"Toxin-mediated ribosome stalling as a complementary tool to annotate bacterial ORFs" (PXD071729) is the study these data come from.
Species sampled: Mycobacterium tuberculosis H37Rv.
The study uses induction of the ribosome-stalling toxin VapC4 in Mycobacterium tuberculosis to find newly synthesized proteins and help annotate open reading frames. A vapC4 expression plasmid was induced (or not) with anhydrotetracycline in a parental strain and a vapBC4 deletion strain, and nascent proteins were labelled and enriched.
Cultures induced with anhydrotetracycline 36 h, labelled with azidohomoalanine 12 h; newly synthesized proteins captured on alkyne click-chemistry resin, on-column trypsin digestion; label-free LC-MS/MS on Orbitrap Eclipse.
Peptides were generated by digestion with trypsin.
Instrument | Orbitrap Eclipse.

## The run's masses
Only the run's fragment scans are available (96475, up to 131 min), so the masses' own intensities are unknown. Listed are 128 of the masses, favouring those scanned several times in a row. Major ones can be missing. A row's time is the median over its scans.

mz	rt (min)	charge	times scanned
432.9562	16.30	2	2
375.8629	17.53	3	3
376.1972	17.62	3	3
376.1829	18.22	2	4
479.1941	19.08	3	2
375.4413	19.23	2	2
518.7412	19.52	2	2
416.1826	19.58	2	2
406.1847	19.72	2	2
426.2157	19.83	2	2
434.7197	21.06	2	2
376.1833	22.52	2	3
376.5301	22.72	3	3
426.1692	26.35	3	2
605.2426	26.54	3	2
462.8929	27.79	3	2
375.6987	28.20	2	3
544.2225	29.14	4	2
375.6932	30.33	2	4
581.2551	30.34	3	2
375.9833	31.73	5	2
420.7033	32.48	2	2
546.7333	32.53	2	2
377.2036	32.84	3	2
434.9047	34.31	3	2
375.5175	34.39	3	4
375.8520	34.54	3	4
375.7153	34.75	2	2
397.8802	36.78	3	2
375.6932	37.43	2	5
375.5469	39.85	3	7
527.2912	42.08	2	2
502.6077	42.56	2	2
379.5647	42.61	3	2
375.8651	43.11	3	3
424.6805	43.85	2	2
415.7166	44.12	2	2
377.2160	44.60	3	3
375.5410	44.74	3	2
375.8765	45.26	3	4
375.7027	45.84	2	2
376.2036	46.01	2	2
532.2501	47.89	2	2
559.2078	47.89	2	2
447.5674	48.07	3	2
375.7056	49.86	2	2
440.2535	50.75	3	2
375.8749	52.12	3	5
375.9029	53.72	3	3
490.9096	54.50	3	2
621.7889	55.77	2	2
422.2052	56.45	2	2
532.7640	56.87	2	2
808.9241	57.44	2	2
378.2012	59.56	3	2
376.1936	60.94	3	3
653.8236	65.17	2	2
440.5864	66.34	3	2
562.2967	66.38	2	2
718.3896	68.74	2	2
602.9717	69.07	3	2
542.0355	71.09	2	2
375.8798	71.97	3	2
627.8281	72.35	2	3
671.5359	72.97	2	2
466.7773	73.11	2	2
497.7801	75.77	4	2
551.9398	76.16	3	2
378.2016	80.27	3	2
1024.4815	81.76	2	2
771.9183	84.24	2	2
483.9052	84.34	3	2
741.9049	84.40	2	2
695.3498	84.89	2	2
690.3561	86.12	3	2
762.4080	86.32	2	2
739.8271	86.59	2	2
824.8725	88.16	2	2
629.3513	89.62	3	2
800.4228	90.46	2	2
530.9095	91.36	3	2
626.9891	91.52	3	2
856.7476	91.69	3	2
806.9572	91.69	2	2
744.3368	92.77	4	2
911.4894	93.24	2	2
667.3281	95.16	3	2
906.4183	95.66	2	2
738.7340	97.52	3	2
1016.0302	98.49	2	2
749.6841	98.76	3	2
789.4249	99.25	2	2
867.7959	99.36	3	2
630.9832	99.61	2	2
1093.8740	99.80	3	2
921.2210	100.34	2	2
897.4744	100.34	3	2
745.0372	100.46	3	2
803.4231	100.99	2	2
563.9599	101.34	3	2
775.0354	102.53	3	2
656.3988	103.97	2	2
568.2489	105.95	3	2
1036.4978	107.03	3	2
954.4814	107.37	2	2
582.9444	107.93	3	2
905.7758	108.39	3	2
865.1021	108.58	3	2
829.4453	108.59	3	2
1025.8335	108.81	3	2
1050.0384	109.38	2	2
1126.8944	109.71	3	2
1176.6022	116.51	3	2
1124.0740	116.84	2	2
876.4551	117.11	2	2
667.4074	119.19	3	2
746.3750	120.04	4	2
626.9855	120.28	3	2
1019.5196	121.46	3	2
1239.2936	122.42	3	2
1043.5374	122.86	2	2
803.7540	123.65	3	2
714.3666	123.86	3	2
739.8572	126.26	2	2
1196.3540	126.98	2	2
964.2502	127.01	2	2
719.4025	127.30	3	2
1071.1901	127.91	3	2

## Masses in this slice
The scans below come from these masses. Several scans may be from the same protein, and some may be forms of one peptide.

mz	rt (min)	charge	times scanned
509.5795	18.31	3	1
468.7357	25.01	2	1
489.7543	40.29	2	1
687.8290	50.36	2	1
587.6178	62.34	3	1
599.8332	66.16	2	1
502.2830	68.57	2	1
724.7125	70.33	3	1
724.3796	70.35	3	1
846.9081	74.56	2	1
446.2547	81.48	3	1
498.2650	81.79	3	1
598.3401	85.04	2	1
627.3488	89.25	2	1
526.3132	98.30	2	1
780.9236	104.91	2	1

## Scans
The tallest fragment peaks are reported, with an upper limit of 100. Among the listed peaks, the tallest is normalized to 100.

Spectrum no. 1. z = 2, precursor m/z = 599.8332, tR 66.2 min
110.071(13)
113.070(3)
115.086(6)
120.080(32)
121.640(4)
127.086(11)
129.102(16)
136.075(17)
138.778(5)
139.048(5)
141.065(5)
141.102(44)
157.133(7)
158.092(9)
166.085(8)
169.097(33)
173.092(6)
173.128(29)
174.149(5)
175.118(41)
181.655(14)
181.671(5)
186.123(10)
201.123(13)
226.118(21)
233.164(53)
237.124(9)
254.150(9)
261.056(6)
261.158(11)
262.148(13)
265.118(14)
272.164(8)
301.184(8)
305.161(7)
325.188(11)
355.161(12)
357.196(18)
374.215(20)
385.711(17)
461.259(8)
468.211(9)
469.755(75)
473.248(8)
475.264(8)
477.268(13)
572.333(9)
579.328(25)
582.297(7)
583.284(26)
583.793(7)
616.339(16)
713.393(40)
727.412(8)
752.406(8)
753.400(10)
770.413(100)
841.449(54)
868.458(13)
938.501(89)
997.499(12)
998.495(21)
Peak annotations:
| m/z | ion |
|---|---|
| 175.12 | y1 |
| 616.34 | y6 |
| 713.39 | y7 |
| 357.20 | y7^2+ |
| 770.41 | y8 |
| 385.71 | y8^2+ |
| 841.45 | y9 |
| 938.50 | y10 |
| 469.76 | y10^2+ |
| 261.16 | b2 |
| 158.09 | y1-17 |
| 752.41 | y8-18 |
| 233.16 | a2 |
| 141.10 | int. PA-28 |
| 169.10 | int. PA |
| 226.12 | int. PAG |
| 120.08 | immonium F |
Peptide call: FIPAGPSGSPLR - secure, 99%

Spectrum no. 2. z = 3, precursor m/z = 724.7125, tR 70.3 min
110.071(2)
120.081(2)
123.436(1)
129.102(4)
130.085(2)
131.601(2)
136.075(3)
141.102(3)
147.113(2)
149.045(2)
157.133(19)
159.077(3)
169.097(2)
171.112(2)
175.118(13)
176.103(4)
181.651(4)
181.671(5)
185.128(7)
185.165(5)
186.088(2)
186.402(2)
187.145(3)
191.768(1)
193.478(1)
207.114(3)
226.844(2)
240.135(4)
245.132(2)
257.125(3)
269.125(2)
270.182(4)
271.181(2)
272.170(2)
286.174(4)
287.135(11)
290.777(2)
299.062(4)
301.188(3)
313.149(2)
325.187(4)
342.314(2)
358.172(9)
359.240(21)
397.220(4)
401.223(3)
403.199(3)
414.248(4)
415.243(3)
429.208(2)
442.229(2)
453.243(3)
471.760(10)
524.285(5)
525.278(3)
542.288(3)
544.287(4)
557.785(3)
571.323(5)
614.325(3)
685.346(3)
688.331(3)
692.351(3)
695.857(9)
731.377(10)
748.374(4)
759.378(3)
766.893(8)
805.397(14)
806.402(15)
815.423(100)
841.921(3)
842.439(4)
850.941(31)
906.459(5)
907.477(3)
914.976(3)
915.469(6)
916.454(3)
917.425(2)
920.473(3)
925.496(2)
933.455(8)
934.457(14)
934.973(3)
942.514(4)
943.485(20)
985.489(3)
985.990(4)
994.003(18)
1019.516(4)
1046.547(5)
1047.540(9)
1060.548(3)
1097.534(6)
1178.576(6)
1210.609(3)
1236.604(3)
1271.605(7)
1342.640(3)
Peak annotations:
| m/z | ion |
|---|---|
| 175.12 | y1 |
| 359.24 | y3 |
| 571.32 | y5 |
| 942.51 | y8 |
| 471.76 | y8^2+ |
| 557.79 | y10^2+ |
| 614.33 | y11^2+ |
| 695.86 | y12^2+ |
| 731.38 | y13^2+ |
| 766.89 | y14^2+ |
| 815.42 | y15^2+ |
| 850.94 | y16^2+ |
| 914.98 | y17^2+ |
| 943.49 | y18^2+ |
| 994.00 | y19^2+ |
| 185.13 | b2 |
| 286.17 | b3 |
| 542.29 | b6 |
| 271.18 | y2-17 |
| 925.50 | y8-17 |
| 1097.53 | y10-17 |
| 1210.61 | y11-17 |
| 842.44 | y16-17^2+ |
| 906.46 | y17-17^2+ |
| 934.97 | y18-17^2+ |
| 985.49 | y19-17^2+ |
| 325.19 | b4-18 |
| 453.24 | b5-18 |
| 524.29 | b6-18 |
| 933.46 | b19-18^2+ |
| 157.13 | a2 |
| 141.10 | int. AP-28 |
| 159.08 | int. TG |
| 169.10 | int. AP |
| 171.11 | int. IG |
| 186.09 | int. GQ |
| 240.14 | int. APA |
| 257.13 | int. GQA |
| 269.13 | int. TGQ-18 |
| 287.14 | int. TGQ |
| 358.17 | int. TGQA |
| 403.20 | int. PAAY |
| 136.08 | immonium Y |
| 985.99 | y19-17^2+ iso1 |
Peptide call: ALTGQAPAAYIGDNTRPDAIR as its M+1 isotope - secure, 99%

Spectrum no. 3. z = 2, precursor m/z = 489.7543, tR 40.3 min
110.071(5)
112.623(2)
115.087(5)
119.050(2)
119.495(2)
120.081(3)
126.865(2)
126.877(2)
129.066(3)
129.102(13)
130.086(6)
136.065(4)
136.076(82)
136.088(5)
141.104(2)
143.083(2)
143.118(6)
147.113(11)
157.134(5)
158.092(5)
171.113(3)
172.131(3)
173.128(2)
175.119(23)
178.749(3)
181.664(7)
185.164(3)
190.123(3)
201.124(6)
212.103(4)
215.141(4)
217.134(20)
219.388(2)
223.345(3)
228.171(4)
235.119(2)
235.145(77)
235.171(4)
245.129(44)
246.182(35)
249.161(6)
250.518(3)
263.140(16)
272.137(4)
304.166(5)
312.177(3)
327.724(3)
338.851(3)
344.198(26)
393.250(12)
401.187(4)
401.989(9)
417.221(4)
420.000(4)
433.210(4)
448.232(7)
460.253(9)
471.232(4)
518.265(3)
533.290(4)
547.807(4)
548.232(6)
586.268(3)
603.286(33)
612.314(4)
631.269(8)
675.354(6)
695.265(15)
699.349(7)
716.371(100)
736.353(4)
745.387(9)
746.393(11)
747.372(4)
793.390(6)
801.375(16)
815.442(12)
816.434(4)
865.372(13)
Peak annotations:
| m/z | ion |
|---|---|
| 175.12 | y1 |
| 417.22 | y3 |
| 603.29 | y5 |
| 716.37 | y6 |
| 815.44 | y7 |
| 263.14 | b2 |
| 158.09 | y1-17 |
| 272.14 | y2-17 |
| 471.23 | y4-17 |
| 699.35 | y6-17 |
| 245.13 | b2-18 |
| 235.15 | a2 |
| 136.08 | immonium Y |
Peptide call: YVLDAQNR - secure, 98%

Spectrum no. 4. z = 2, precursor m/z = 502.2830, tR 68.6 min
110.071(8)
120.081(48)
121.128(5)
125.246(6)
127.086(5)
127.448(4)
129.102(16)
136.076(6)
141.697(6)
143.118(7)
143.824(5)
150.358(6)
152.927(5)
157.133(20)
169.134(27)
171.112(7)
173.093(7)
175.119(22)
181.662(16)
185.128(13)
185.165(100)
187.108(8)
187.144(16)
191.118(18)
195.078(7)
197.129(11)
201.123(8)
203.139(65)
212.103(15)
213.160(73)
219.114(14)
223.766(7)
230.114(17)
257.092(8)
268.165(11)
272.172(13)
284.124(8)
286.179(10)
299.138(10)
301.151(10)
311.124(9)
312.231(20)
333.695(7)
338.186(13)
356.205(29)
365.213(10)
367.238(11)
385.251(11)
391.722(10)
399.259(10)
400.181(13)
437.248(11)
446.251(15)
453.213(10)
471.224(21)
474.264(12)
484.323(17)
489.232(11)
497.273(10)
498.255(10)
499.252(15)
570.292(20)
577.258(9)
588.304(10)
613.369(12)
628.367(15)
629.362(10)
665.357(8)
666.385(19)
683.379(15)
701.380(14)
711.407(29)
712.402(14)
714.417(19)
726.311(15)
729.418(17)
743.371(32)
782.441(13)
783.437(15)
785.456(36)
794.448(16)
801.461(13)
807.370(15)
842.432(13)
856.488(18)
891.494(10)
Peak annotations:
| m/z | ion |
|---|---|
| 175.12 | y1 |
| 272.17 | y2 |
| 385.25 | y3 |
| 484.32 | y4 |
| 613.37 | y5 |
| 714.42 | y6 |
| 785.46 | y7 |
| 856.49 | y8 |
| 219.11 | b2 |
| 191.12 | a2 |
| 120.08 | immonium F |
Peptide call: FAATEVIPR - secure, 99%

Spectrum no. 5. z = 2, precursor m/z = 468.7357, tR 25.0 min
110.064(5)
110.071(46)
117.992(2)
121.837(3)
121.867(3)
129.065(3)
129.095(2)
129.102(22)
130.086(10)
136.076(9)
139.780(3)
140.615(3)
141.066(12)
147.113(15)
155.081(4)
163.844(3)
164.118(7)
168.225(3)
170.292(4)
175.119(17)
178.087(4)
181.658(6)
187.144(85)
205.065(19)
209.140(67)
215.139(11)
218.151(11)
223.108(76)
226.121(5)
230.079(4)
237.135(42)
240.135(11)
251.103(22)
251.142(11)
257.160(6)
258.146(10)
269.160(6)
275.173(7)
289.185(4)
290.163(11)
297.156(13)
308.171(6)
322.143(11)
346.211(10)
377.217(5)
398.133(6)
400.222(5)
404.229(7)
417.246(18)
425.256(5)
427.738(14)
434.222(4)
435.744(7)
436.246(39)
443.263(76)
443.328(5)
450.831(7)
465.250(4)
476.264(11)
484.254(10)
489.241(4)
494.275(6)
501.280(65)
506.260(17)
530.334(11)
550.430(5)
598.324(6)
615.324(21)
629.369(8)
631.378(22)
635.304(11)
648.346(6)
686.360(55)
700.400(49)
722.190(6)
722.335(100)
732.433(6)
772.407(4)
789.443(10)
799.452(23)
Peak annotations:
| m/z | ion |
|---|---|
| 175.12 | y1 |
| 377.22 | y3 |
| 506.26 | y4 |
| 635.30 | y5 |
| 722.34 | y6 |
| 215.14 | b2 |
| 187.14 | a2 |
Peptide call: TLSEETTR - secure, 99%
Likely co-fragmented peptide: HVASVPGAAK/2 at m/z 468.77, with y1 147.11, y2 218.15, b2 237.14, b3 308.17, y4 346.21, y5 443.26, b5 494.28, y7 629.37, b7 648.35, y8 700.40

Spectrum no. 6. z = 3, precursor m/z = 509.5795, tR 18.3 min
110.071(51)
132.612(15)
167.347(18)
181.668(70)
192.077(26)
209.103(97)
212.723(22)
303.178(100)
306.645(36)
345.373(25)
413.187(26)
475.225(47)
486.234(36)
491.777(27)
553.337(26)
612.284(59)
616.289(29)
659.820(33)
Peak annotations:
| m/z | ion |
|---|---|
| 303.18 | y2 |
| 475.23 | y4 |
| 612.28 | y5 |
| 306.65 | y5^2+ |
| 659.82 | y12^2+ |
| 209.10 | b2 |
| 110.07 | immonium H |
Peptide call: AHAQADLAHHGDQR - probable, 90%

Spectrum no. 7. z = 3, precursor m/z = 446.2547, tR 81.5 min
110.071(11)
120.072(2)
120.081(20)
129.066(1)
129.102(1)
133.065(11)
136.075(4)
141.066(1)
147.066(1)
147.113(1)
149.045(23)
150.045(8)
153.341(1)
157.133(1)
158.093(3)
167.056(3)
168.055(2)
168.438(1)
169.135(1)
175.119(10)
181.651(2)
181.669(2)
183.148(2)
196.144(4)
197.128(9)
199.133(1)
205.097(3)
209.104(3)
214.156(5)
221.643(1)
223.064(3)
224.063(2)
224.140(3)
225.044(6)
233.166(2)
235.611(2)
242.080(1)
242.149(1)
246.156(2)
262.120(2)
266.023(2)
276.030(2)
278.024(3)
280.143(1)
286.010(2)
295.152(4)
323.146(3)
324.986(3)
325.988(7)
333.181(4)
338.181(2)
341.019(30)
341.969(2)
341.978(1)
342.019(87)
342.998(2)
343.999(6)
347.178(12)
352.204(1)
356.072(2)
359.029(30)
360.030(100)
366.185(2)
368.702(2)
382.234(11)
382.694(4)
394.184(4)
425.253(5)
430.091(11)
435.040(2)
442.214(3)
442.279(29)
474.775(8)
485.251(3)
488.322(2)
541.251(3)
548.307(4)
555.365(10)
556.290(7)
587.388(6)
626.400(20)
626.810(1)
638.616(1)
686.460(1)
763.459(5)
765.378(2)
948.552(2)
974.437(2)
Peak annotations:
| m/z | ion |
|---|---|
| 175.12 | y1 |
| 442.28 | y4 |
| 221.64 | y4^2+ |
| 555.37 | y5 |
| 626.40 | y6 |
| 763.46 | y7 |
| 382.23 | y7^2+ |
| 948.55 | y10 |
| 474.78 | y10^2+ |
| 548.31 | y11^2+ |
| 242.15 | b2 |
| 158.09 | y1-17 |
| 425.25 | y4-17 |
| 224.14 | b2-18 |
| 485.25 | b5-18 |
| 556.29 | b6-18 |
| 347.18 | b7-18^2+ |
| 765.38 | b8-17 |
| 382.69 | b8-18^2+ |
| 214.16 | a2 |
| 262.12 | int. FGG |
| 280.14 | int. AHA |
| 323.15 | int. GGAH |
| 110.07 | immonium H |
| 120.08 | immonium F |
Peptide call: QLFGGAHAIPGLR - secure, 99%

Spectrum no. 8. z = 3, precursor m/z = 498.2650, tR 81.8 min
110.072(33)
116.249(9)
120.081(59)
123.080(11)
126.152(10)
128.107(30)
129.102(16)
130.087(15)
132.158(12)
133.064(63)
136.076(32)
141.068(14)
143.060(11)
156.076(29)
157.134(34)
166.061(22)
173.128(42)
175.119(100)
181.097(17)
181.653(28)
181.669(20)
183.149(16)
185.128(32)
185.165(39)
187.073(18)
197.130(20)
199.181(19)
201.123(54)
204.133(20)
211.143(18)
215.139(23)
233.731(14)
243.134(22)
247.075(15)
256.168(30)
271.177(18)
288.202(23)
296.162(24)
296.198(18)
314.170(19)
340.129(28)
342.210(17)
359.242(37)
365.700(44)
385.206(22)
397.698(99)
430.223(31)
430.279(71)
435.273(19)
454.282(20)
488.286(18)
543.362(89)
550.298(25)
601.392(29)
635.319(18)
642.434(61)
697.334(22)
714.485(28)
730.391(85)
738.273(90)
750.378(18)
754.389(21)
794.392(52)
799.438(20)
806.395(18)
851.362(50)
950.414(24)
Peak annotations:
| m/z | ion |
|---|---|
| 175.12 | y1 |
| 288.20 | y2 |
| 359.24 | y3 |
| 430.28 | y4 |
| 543.36 | y5 |
| 642.43 | y6 |
| 340.13 | b3 |
| 738.27 | b7 |
| 851.36 | b8 |
| 950.41 | b9 |
| 271.18 | y2-17 |
| 342.21 | y3-17 |
| 256.17 | int. IAA |
| 110.07 | immonium H |
Peptide call: SHDPDGEIVIAALR - secure, 99%

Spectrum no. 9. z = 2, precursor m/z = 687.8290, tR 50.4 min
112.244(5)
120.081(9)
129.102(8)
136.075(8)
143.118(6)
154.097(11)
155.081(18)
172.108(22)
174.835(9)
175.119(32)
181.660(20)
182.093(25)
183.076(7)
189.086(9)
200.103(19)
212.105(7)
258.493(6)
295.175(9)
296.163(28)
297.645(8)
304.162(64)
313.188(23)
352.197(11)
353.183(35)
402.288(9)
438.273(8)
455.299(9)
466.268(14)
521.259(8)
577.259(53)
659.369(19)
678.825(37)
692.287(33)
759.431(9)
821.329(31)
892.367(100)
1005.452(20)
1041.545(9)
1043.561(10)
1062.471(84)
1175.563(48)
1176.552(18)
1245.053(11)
Peak annotations:
| m/z | ion |
|---|---|
| 175.12 | y1 |
| 304.16 | y2 |
| 577.26 | y5 |
| 692.29 | y6 |
| 821.33 | y7 |
| 892.37 | y8 |
| 1005.45 | y9 |
| 1062.47 | y10 |
| 1175.56 | y11 |
| 200.10 | b2 |
| 313.19 | b3 |
| 182.09 | b2-18 |
| 183.08 | b2-17 |
| 295.18 | b3-18 |
| 296.16 | b3-17 |
| 352.20 | b4-18 |
| 353.18 | b4-17 |
| 466.27 | b5-17 |
| 172.11 | a2 |
| 678.83 | prec-18^2+ |
Peptide call: QALGLAEDGTDER - secure, 99%

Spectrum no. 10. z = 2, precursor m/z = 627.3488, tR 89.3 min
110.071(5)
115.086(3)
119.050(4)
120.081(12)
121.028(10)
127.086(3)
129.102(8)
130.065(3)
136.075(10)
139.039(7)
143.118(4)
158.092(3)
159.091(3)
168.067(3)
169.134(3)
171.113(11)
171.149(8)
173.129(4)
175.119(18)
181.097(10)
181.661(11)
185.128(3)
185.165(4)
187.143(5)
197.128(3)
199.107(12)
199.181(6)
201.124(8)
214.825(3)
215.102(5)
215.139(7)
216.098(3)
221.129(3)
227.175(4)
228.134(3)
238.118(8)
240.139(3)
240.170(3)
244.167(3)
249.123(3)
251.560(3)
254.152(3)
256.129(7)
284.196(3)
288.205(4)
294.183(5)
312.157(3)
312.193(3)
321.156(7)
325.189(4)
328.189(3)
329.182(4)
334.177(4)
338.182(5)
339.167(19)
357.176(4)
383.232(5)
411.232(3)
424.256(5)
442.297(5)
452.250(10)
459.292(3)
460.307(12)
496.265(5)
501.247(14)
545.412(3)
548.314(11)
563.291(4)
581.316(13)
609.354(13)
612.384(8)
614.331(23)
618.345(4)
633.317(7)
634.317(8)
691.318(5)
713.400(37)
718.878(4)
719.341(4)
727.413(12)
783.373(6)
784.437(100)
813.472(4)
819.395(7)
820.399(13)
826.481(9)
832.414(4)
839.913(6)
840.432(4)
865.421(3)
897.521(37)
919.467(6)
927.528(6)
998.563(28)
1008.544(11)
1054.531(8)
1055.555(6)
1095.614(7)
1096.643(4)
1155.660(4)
Peak annotations:
| m/z | ion |
|---|---|
| 175.12 | y1 |
| 338.18 | y2 |
| 501.25 | y3 |
| 614.33 | y4 |
| 713.40 | y5 |
| 784.44 | y6 |
| 897.52 | y7 |
| 998.56 | y8 |
| 1095.61 | y9 |
| 548.31 | y9^2+ |
| 256.13 | b3 |
| 357.18 | b4 |
| 158.09 | y1-17 |
| 321.16 | y2-17 |
| 238.12 | b3-18 |
| 339.17 | b4-18 |
| 452.25 | b5-18 |
| 228.13 | a3 |
| 329.18 | a4 |
| 618.35 | prec-18^2+ |
| 143.12 | int. AV-28 |
| 171.11 | int. AV |
| 181.10 | int. PT-18 |
| 185.13 | int. IA |
| 187.14 | int. TI-28 |
| 197.13 | int. TI-18 |
| 199.11 | int. PT |
| 215.14 | int. TI |
| 284.20 | int. IAV |
| 294.18 | int. PTI-18 |
| 312.19 | int. PTI |
| 383.23 | int. PTIA |
| 136.08 | immonium Y |
Peptide call: TGPTIAVLYYR - secure, 99%

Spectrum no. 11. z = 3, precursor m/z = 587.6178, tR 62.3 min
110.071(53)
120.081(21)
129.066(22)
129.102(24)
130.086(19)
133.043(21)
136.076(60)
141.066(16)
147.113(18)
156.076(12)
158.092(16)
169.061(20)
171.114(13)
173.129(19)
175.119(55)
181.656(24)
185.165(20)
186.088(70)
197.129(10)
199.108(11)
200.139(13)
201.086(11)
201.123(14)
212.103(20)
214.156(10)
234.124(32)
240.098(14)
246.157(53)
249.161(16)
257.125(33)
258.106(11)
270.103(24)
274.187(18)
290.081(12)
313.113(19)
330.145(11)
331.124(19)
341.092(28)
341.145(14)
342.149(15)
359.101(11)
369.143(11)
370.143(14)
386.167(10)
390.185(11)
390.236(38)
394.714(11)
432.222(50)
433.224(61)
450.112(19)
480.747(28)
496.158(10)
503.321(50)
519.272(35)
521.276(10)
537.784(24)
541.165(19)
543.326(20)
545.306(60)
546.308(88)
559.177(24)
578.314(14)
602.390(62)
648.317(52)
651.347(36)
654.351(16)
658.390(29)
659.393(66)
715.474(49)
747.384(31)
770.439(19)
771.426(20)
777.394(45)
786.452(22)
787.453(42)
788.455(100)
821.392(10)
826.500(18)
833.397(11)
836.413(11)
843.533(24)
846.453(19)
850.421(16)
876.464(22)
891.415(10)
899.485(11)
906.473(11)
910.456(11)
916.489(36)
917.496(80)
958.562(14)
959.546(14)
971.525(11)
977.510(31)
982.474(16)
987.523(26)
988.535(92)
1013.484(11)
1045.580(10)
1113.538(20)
Peak annotations:
| m/z | ion |
|---|---|
| 175.12 | y1 |
| 519.27 | y4 |
| 648.32 | y5 |
| 747.38 | y6 |
| 910.46 | y7 |
| 521.28 | b5 |
| 578.31 | b6 |
| 1113.54 | b11 |
| 158.09 | y1-17 |
| 836.41 | y15-18^2+ |
| 433.22 | b4-17 |
| 833.40 | b9-18 |
| 110.07 | immonium H |
| 133.04 | immonium C(cam) |
| 136.08 | immonium Y |
Peptide call: AQHLAGN[Deamidated]TGYVEALC[Carbamidomethyl]R - favoured, 65%; else AQ[Deamidated]HLAGNTGYVEALC[Carbamidomethyl]R - outside chance, 5%

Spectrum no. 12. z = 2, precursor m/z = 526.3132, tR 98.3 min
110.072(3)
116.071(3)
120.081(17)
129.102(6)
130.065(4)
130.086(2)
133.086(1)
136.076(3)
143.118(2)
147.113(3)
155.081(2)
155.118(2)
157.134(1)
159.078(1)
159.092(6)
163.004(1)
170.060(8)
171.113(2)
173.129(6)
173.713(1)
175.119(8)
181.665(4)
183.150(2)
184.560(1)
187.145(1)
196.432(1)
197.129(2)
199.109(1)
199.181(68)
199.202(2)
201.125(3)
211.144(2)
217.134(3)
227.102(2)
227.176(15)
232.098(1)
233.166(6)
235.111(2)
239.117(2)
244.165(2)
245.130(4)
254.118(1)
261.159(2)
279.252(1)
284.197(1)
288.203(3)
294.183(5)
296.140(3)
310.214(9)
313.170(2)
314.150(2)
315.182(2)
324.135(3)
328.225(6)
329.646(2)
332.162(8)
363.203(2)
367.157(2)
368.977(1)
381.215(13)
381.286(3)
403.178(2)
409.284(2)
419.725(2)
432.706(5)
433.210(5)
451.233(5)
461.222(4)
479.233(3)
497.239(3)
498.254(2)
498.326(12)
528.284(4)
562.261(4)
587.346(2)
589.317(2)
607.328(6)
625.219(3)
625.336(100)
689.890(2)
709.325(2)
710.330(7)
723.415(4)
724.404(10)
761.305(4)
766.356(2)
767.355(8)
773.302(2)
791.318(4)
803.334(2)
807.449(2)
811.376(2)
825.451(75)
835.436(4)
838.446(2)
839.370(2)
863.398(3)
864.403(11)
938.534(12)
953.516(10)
Peak annotations:
| m/z | ion |
|---|---|
| 147.11 | y1 |
| 294.18 | y2 |
| 381.22 | y3 |
| 528.28 | y4 |
| 625.34 | y5 |
| 313.17 | y5^2+ |
| 724.40 | y6 |
| 825.45 | y7 |
| 938.53 | y8 |
| 227.18 | b2 |
| 328.23 | b3 |
| 129.10 | y1-18 |
| 130.09 | y1-17 |
| 363.20 | y3-18 |
| 607.33 | y5-18 |
| 807.45 | y7-18 |
| 310.21 | b3-18 |
| 409.28 | b4-18 |
| 199.18 | a2 |
| 173.13 | int. TV-28 |
| 197.13 | int. VP |
| 201.13 | int. TV |
| 217.13 | int. PF-28 |
| 235.11 | int. FS |
| 245.13 | int. PF |
| 314.15 | int. PFS-18 |
| 332.16 | int. PFS |
| 479.23 | int. PFSF |
| 120.08 | immonium F |
Peptide call: IITVPFSFK - secure, 99%

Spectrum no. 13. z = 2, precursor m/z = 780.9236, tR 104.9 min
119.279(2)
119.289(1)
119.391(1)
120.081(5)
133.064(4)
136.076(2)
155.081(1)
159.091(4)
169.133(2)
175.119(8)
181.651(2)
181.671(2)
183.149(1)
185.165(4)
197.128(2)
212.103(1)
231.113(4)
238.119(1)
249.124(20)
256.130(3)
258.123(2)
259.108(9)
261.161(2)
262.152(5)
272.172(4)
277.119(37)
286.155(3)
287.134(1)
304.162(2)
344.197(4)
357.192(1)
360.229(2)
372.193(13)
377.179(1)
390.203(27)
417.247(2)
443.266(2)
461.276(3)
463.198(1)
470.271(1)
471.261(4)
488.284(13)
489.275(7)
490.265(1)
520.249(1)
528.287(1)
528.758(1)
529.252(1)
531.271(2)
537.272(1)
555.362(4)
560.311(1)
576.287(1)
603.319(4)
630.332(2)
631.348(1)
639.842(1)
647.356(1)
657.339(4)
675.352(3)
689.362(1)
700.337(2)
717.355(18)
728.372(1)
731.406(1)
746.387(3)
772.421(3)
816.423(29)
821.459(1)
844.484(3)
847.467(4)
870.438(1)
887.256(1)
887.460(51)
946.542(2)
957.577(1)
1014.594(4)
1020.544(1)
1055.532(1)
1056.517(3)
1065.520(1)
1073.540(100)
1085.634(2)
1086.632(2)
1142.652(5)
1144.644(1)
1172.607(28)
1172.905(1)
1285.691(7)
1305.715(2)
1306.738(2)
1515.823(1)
Peak annotations:
| m/z | ion |
|---|---|
| 175.12 | y1 |
| 262.15 | y2 |
| 377.18 | y3 |
| 490.27 | y4 |
| 731.41 | y6 |
| 844.48 | y7 |
| 957.58 | y8 |
| 1014.59 | y9 |
| 1085.63 | y10 |
| 1142.65 | y11 |
| 1305.72 | y12 |
| 155.08 | b2 |
| 256.13 | b3 |
| 717.36 | b8 |
| 238.12 | b3-18 |
| 689.36 | a8 |
| 136.08 | immonium Y |
| 1086.63 | y10 iso1 |
Peptide call: PGTYGAGLLQLIDSR - probable, 90%

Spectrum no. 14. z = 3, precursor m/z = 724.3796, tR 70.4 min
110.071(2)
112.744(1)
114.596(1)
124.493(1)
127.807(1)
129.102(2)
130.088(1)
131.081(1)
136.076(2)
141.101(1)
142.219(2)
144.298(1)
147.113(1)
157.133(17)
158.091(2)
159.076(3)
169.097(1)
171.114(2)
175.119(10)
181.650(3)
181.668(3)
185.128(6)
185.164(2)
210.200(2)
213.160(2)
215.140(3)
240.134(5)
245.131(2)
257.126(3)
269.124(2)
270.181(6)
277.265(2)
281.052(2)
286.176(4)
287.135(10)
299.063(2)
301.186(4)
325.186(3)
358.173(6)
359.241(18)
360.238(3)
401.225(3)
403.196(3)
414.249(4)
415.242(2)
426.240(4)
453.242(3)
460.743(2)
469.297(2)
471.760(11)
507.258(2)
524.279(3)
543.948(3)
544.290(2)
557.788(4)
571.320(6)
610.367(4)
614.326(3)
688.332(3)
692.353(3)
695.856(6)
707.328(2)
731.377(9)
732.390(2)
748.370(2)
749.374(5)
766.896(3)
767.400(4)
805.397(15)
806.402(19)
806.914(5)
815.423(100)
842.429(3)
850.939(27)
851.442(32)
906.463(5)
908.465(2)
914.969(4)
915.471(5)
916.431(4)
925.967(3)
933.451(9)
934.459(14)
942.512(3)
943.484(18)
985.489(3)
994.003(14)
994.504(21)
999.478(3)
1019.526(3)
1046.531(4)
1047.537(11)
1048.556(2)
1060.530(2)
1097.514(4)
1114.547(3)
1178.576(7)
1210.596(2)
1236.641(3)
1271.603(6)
Peak annotations:
| m/z | ion |
|---|---|
| 175.12 | y1 |
| 359.24 | y3 |
| 571.32 | y5 |
| 942.51 | y8 |
| 471.76 | y8^2+ |
| 557.79 | y10^2+ |
| 614.33 | y11^2+ |
| 695.86 | y12^2+ |
| 731.38 | y13^2+ |
| 766.90 | y14^2+ |
| 815.42 | y15^2+ |
| 850.94 | y16^2+ |
| 914.97 | y17^2+ |
| 943.48 | y18^2+ |
| 994.00 | y19^2+ |
| 185.13 | b2 |
| 286.18 | b3 |
| 158.09 | y1-17 |
| 806.91 | y15-17^2+ |
| 842.43 | y16-17^2+ |
| 906.46 | y17-17^2+ |
| 985.49 | y19-17^2+ |
| 325.19 | b4-18 |
| 453.24 | b5-18 |
| 524.28 | b6-18 |
| 157.13 | a2 |
| 131.08 | int. TG-28 |
| 141.10 | int. AP-28 |
| 159.08 | int. TG |
| 169.10 | int. AP |
| 171.11 | int. IG |
| 215.14 | int. LT |
| 240.13 | int. APA |
| 257.13 | int. GQA |
| 269.12 | int. TGQ-18 |
| 287.14 | int. TGQ |
| 358.17 | int. TGQA |
| 403.20 | int. PAAY |
| 136.08 | immonium Y |
| 767.40 | y14^2+ iso1 |
| 851.44 | y16^2+ iso1 |
| 915.47 | y17^2+ iso1 |
| 994.50 | y19^2+ iso1 |
Peptide call: ALTGQAPAAYIGDNTRPDAIR - secure, 99%

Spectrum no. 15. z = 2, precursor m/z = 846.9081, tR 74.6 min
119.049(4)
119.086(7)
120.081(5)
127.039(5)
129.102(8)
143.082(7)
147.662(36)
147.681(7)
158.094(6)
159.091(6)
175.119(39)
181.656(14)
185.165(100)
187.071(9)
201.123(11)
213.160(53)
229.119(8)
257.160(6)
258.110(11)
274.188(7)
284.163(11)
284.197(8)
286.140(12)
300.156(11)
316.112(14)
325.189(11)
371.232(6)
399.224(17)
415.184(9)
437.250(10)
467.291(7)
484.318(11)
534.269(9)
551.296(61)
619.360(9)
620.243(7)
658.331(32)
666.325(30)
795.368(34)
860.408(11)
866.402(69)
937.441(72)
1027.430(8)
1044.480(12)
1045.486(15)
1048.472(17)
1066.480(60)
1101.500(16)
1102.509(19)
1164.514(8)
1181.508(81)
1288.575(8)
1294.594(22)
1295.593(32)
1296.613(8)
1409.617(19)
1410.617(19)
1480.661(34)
Peak annotations:
| m/z | ion |
|---|---|
| 175.12 | y1 |
| 274.19 | y2 |
| 437.25 | y3 |
| 551.30 | y4 |
| 666.33 | y5 |
| 795.37 | y6 |
| 866.40 | y7 |
| 937.44 | y8 |
| 1066.48 | y9 |
| 1181.51 | y10 |
| 1294.59 | y11 |
| 1409.62 | y12 |
| 1480.66 | y13 |
| 213.16 | b2 |
| 284.20 | b3 |
| 399.22 | b4 |
| 158.09 | y1-17 |
| 257.16 | y2-17 |
| 534.27 | y4-17 |
| 1048.47 | y9-18 |
| 185.17 | a2 |
| 371.23 | a4 |
| 187.07 | int. AD |
| 201.12 | int. DL-28 |
| 229.12 | int. DL |
| 286.14 | int. VAD |
| 300.16 | int. ADL |
| 316.11 | int. DEA |
| 415.18 | int. ADLD |
| 1295.59 | y11 iso1 |
| 1410.62 | y12 iso1 |
Peptide call: LVADLDEAAEDNYVR - secure, 99%
Likely co-fragmented peptide: AADM[Oxidation]WGPSSDPAWER/2 at m/z 846.36, with b2 143.08, b3 258.11, y5 658.33, y9 1044.48, y10 1101.50

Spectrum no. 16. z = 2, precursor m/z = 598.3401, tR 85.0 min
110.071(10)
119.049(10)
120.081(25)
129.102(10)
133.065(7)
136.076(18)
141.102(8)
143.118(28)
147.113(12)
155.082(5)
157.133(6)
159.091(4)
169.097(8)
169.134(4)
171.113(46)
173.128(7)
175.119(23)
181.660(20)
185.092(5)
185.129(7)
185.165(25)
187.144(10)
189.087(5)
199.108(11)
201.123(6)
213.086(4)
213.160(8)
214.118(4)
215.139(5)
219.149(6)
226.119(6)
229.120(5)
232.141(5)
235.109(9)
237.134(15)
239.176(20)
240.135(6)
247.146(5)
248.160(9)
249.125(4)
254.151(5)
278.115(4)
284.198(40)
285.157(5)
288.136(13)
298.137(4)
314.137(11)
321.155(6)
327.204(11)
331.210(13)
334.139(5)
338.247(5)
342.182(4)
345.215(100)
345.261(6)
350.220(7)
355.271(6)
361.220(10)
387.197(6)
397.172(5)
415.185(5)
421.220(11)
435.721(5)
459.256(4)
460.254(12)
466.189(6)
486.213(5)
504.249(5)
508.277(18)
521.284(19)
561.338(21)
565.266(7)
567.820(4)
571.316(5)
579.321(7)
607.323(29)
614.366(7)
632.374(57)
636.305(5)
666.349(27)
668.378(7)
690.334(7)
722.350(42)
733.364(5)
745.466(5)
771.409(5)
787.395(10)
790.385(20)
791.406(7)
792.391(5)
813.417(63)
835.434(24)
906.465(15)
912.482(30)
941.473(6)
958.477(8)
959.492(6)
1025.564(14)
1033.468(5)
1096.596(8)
Peak annotations:
| m/z | ion |
|---|---|
| 147.11 | y1 |
| 248.16 | y2 |
| 345.22 | y3 |
| 508.28 | y4 |
| 579.32 | y5 |
| 666.35 | y6 |
| 813.42 | y7 |
| 912.48 | y8 |
| 1025.56 | y9 |
| 1096.60 | y10 |
| 171.11 | b2 |
| 284.20 | b3 |
| 129.10 | y1-18 |
| 327.20 | y3-18 |
| 143.12 | a2 |
| 120.08 | immonium F |
| 136.08 | immonium Y |
Peptide call: VALVFSAYPTK - secure, 99%
Likely co-fragmented peptide: VHIGNPDGPALDFEVGR/3 at m/z 598.31, with y1 175.12, y2 232.14, b2 237.13, y3 331.21, b3 350.22, y4 460.25, b5 521.28, y5 607.32, y6 722.35, b7 733.36, b8 790.39, y7 835.43, y8 906.47, b10 958.48

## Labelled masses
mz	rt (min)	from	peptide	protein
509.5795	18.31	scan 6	AHAQADLAHHGDQR	cobN
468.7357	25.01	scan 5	TLSEETTR	cobN
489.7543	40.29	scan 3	YVLDAQNR	cobN
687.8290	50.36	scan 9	QALGLAEDGTDER	cobN
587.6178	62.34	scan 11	AQHLAGN[Deamidated]TGYVEALC[Carbamidomethyl]R (uncertain)	cobN, if the peptide is right
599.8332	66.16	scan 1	FIPAGPSGSPLR	cobN
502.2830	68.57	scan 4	FAATEVIPR	cobN
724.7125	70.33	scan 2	ALTGQAPAAYIGDNTRPDAIR as its M+1 isotope	cobN
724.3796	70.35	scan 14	ALTGQAPAAYIGDNTRPDAIR	cobN
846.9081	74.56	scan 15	LVADLDEAAEDNYVR	cobN
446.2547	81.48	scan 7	QLFGGAHAIPGLR	cobN
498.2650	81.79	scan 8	SHDPDGEIVIAALR	cobN
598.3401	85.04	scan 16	VALVFSAYPTK	cobN
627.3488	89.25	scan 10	TGPTIAVLYYR	cobN
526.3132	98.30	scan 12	IITVPFSFK	cobN
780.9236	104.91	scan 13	PGTYGAGLLQLIDSR	cobN

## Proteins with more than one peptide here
- Scans 1, 2, 3, 4, 5, 6, 7, 8, 9, 10, 12, 13, 14, 15 and 16: 14 peptides of Cobalamin biosynthesis protein CobN (cobN, O53498). These scans cover residues 151-161, 285-293, 333-343, 450-463, 689-714, 756-764, 783-794, 925-953, 964-978, 1051-1071, 1074-1081 and 1136-1143 of its 1194 residues. Scan 11 may belong here too.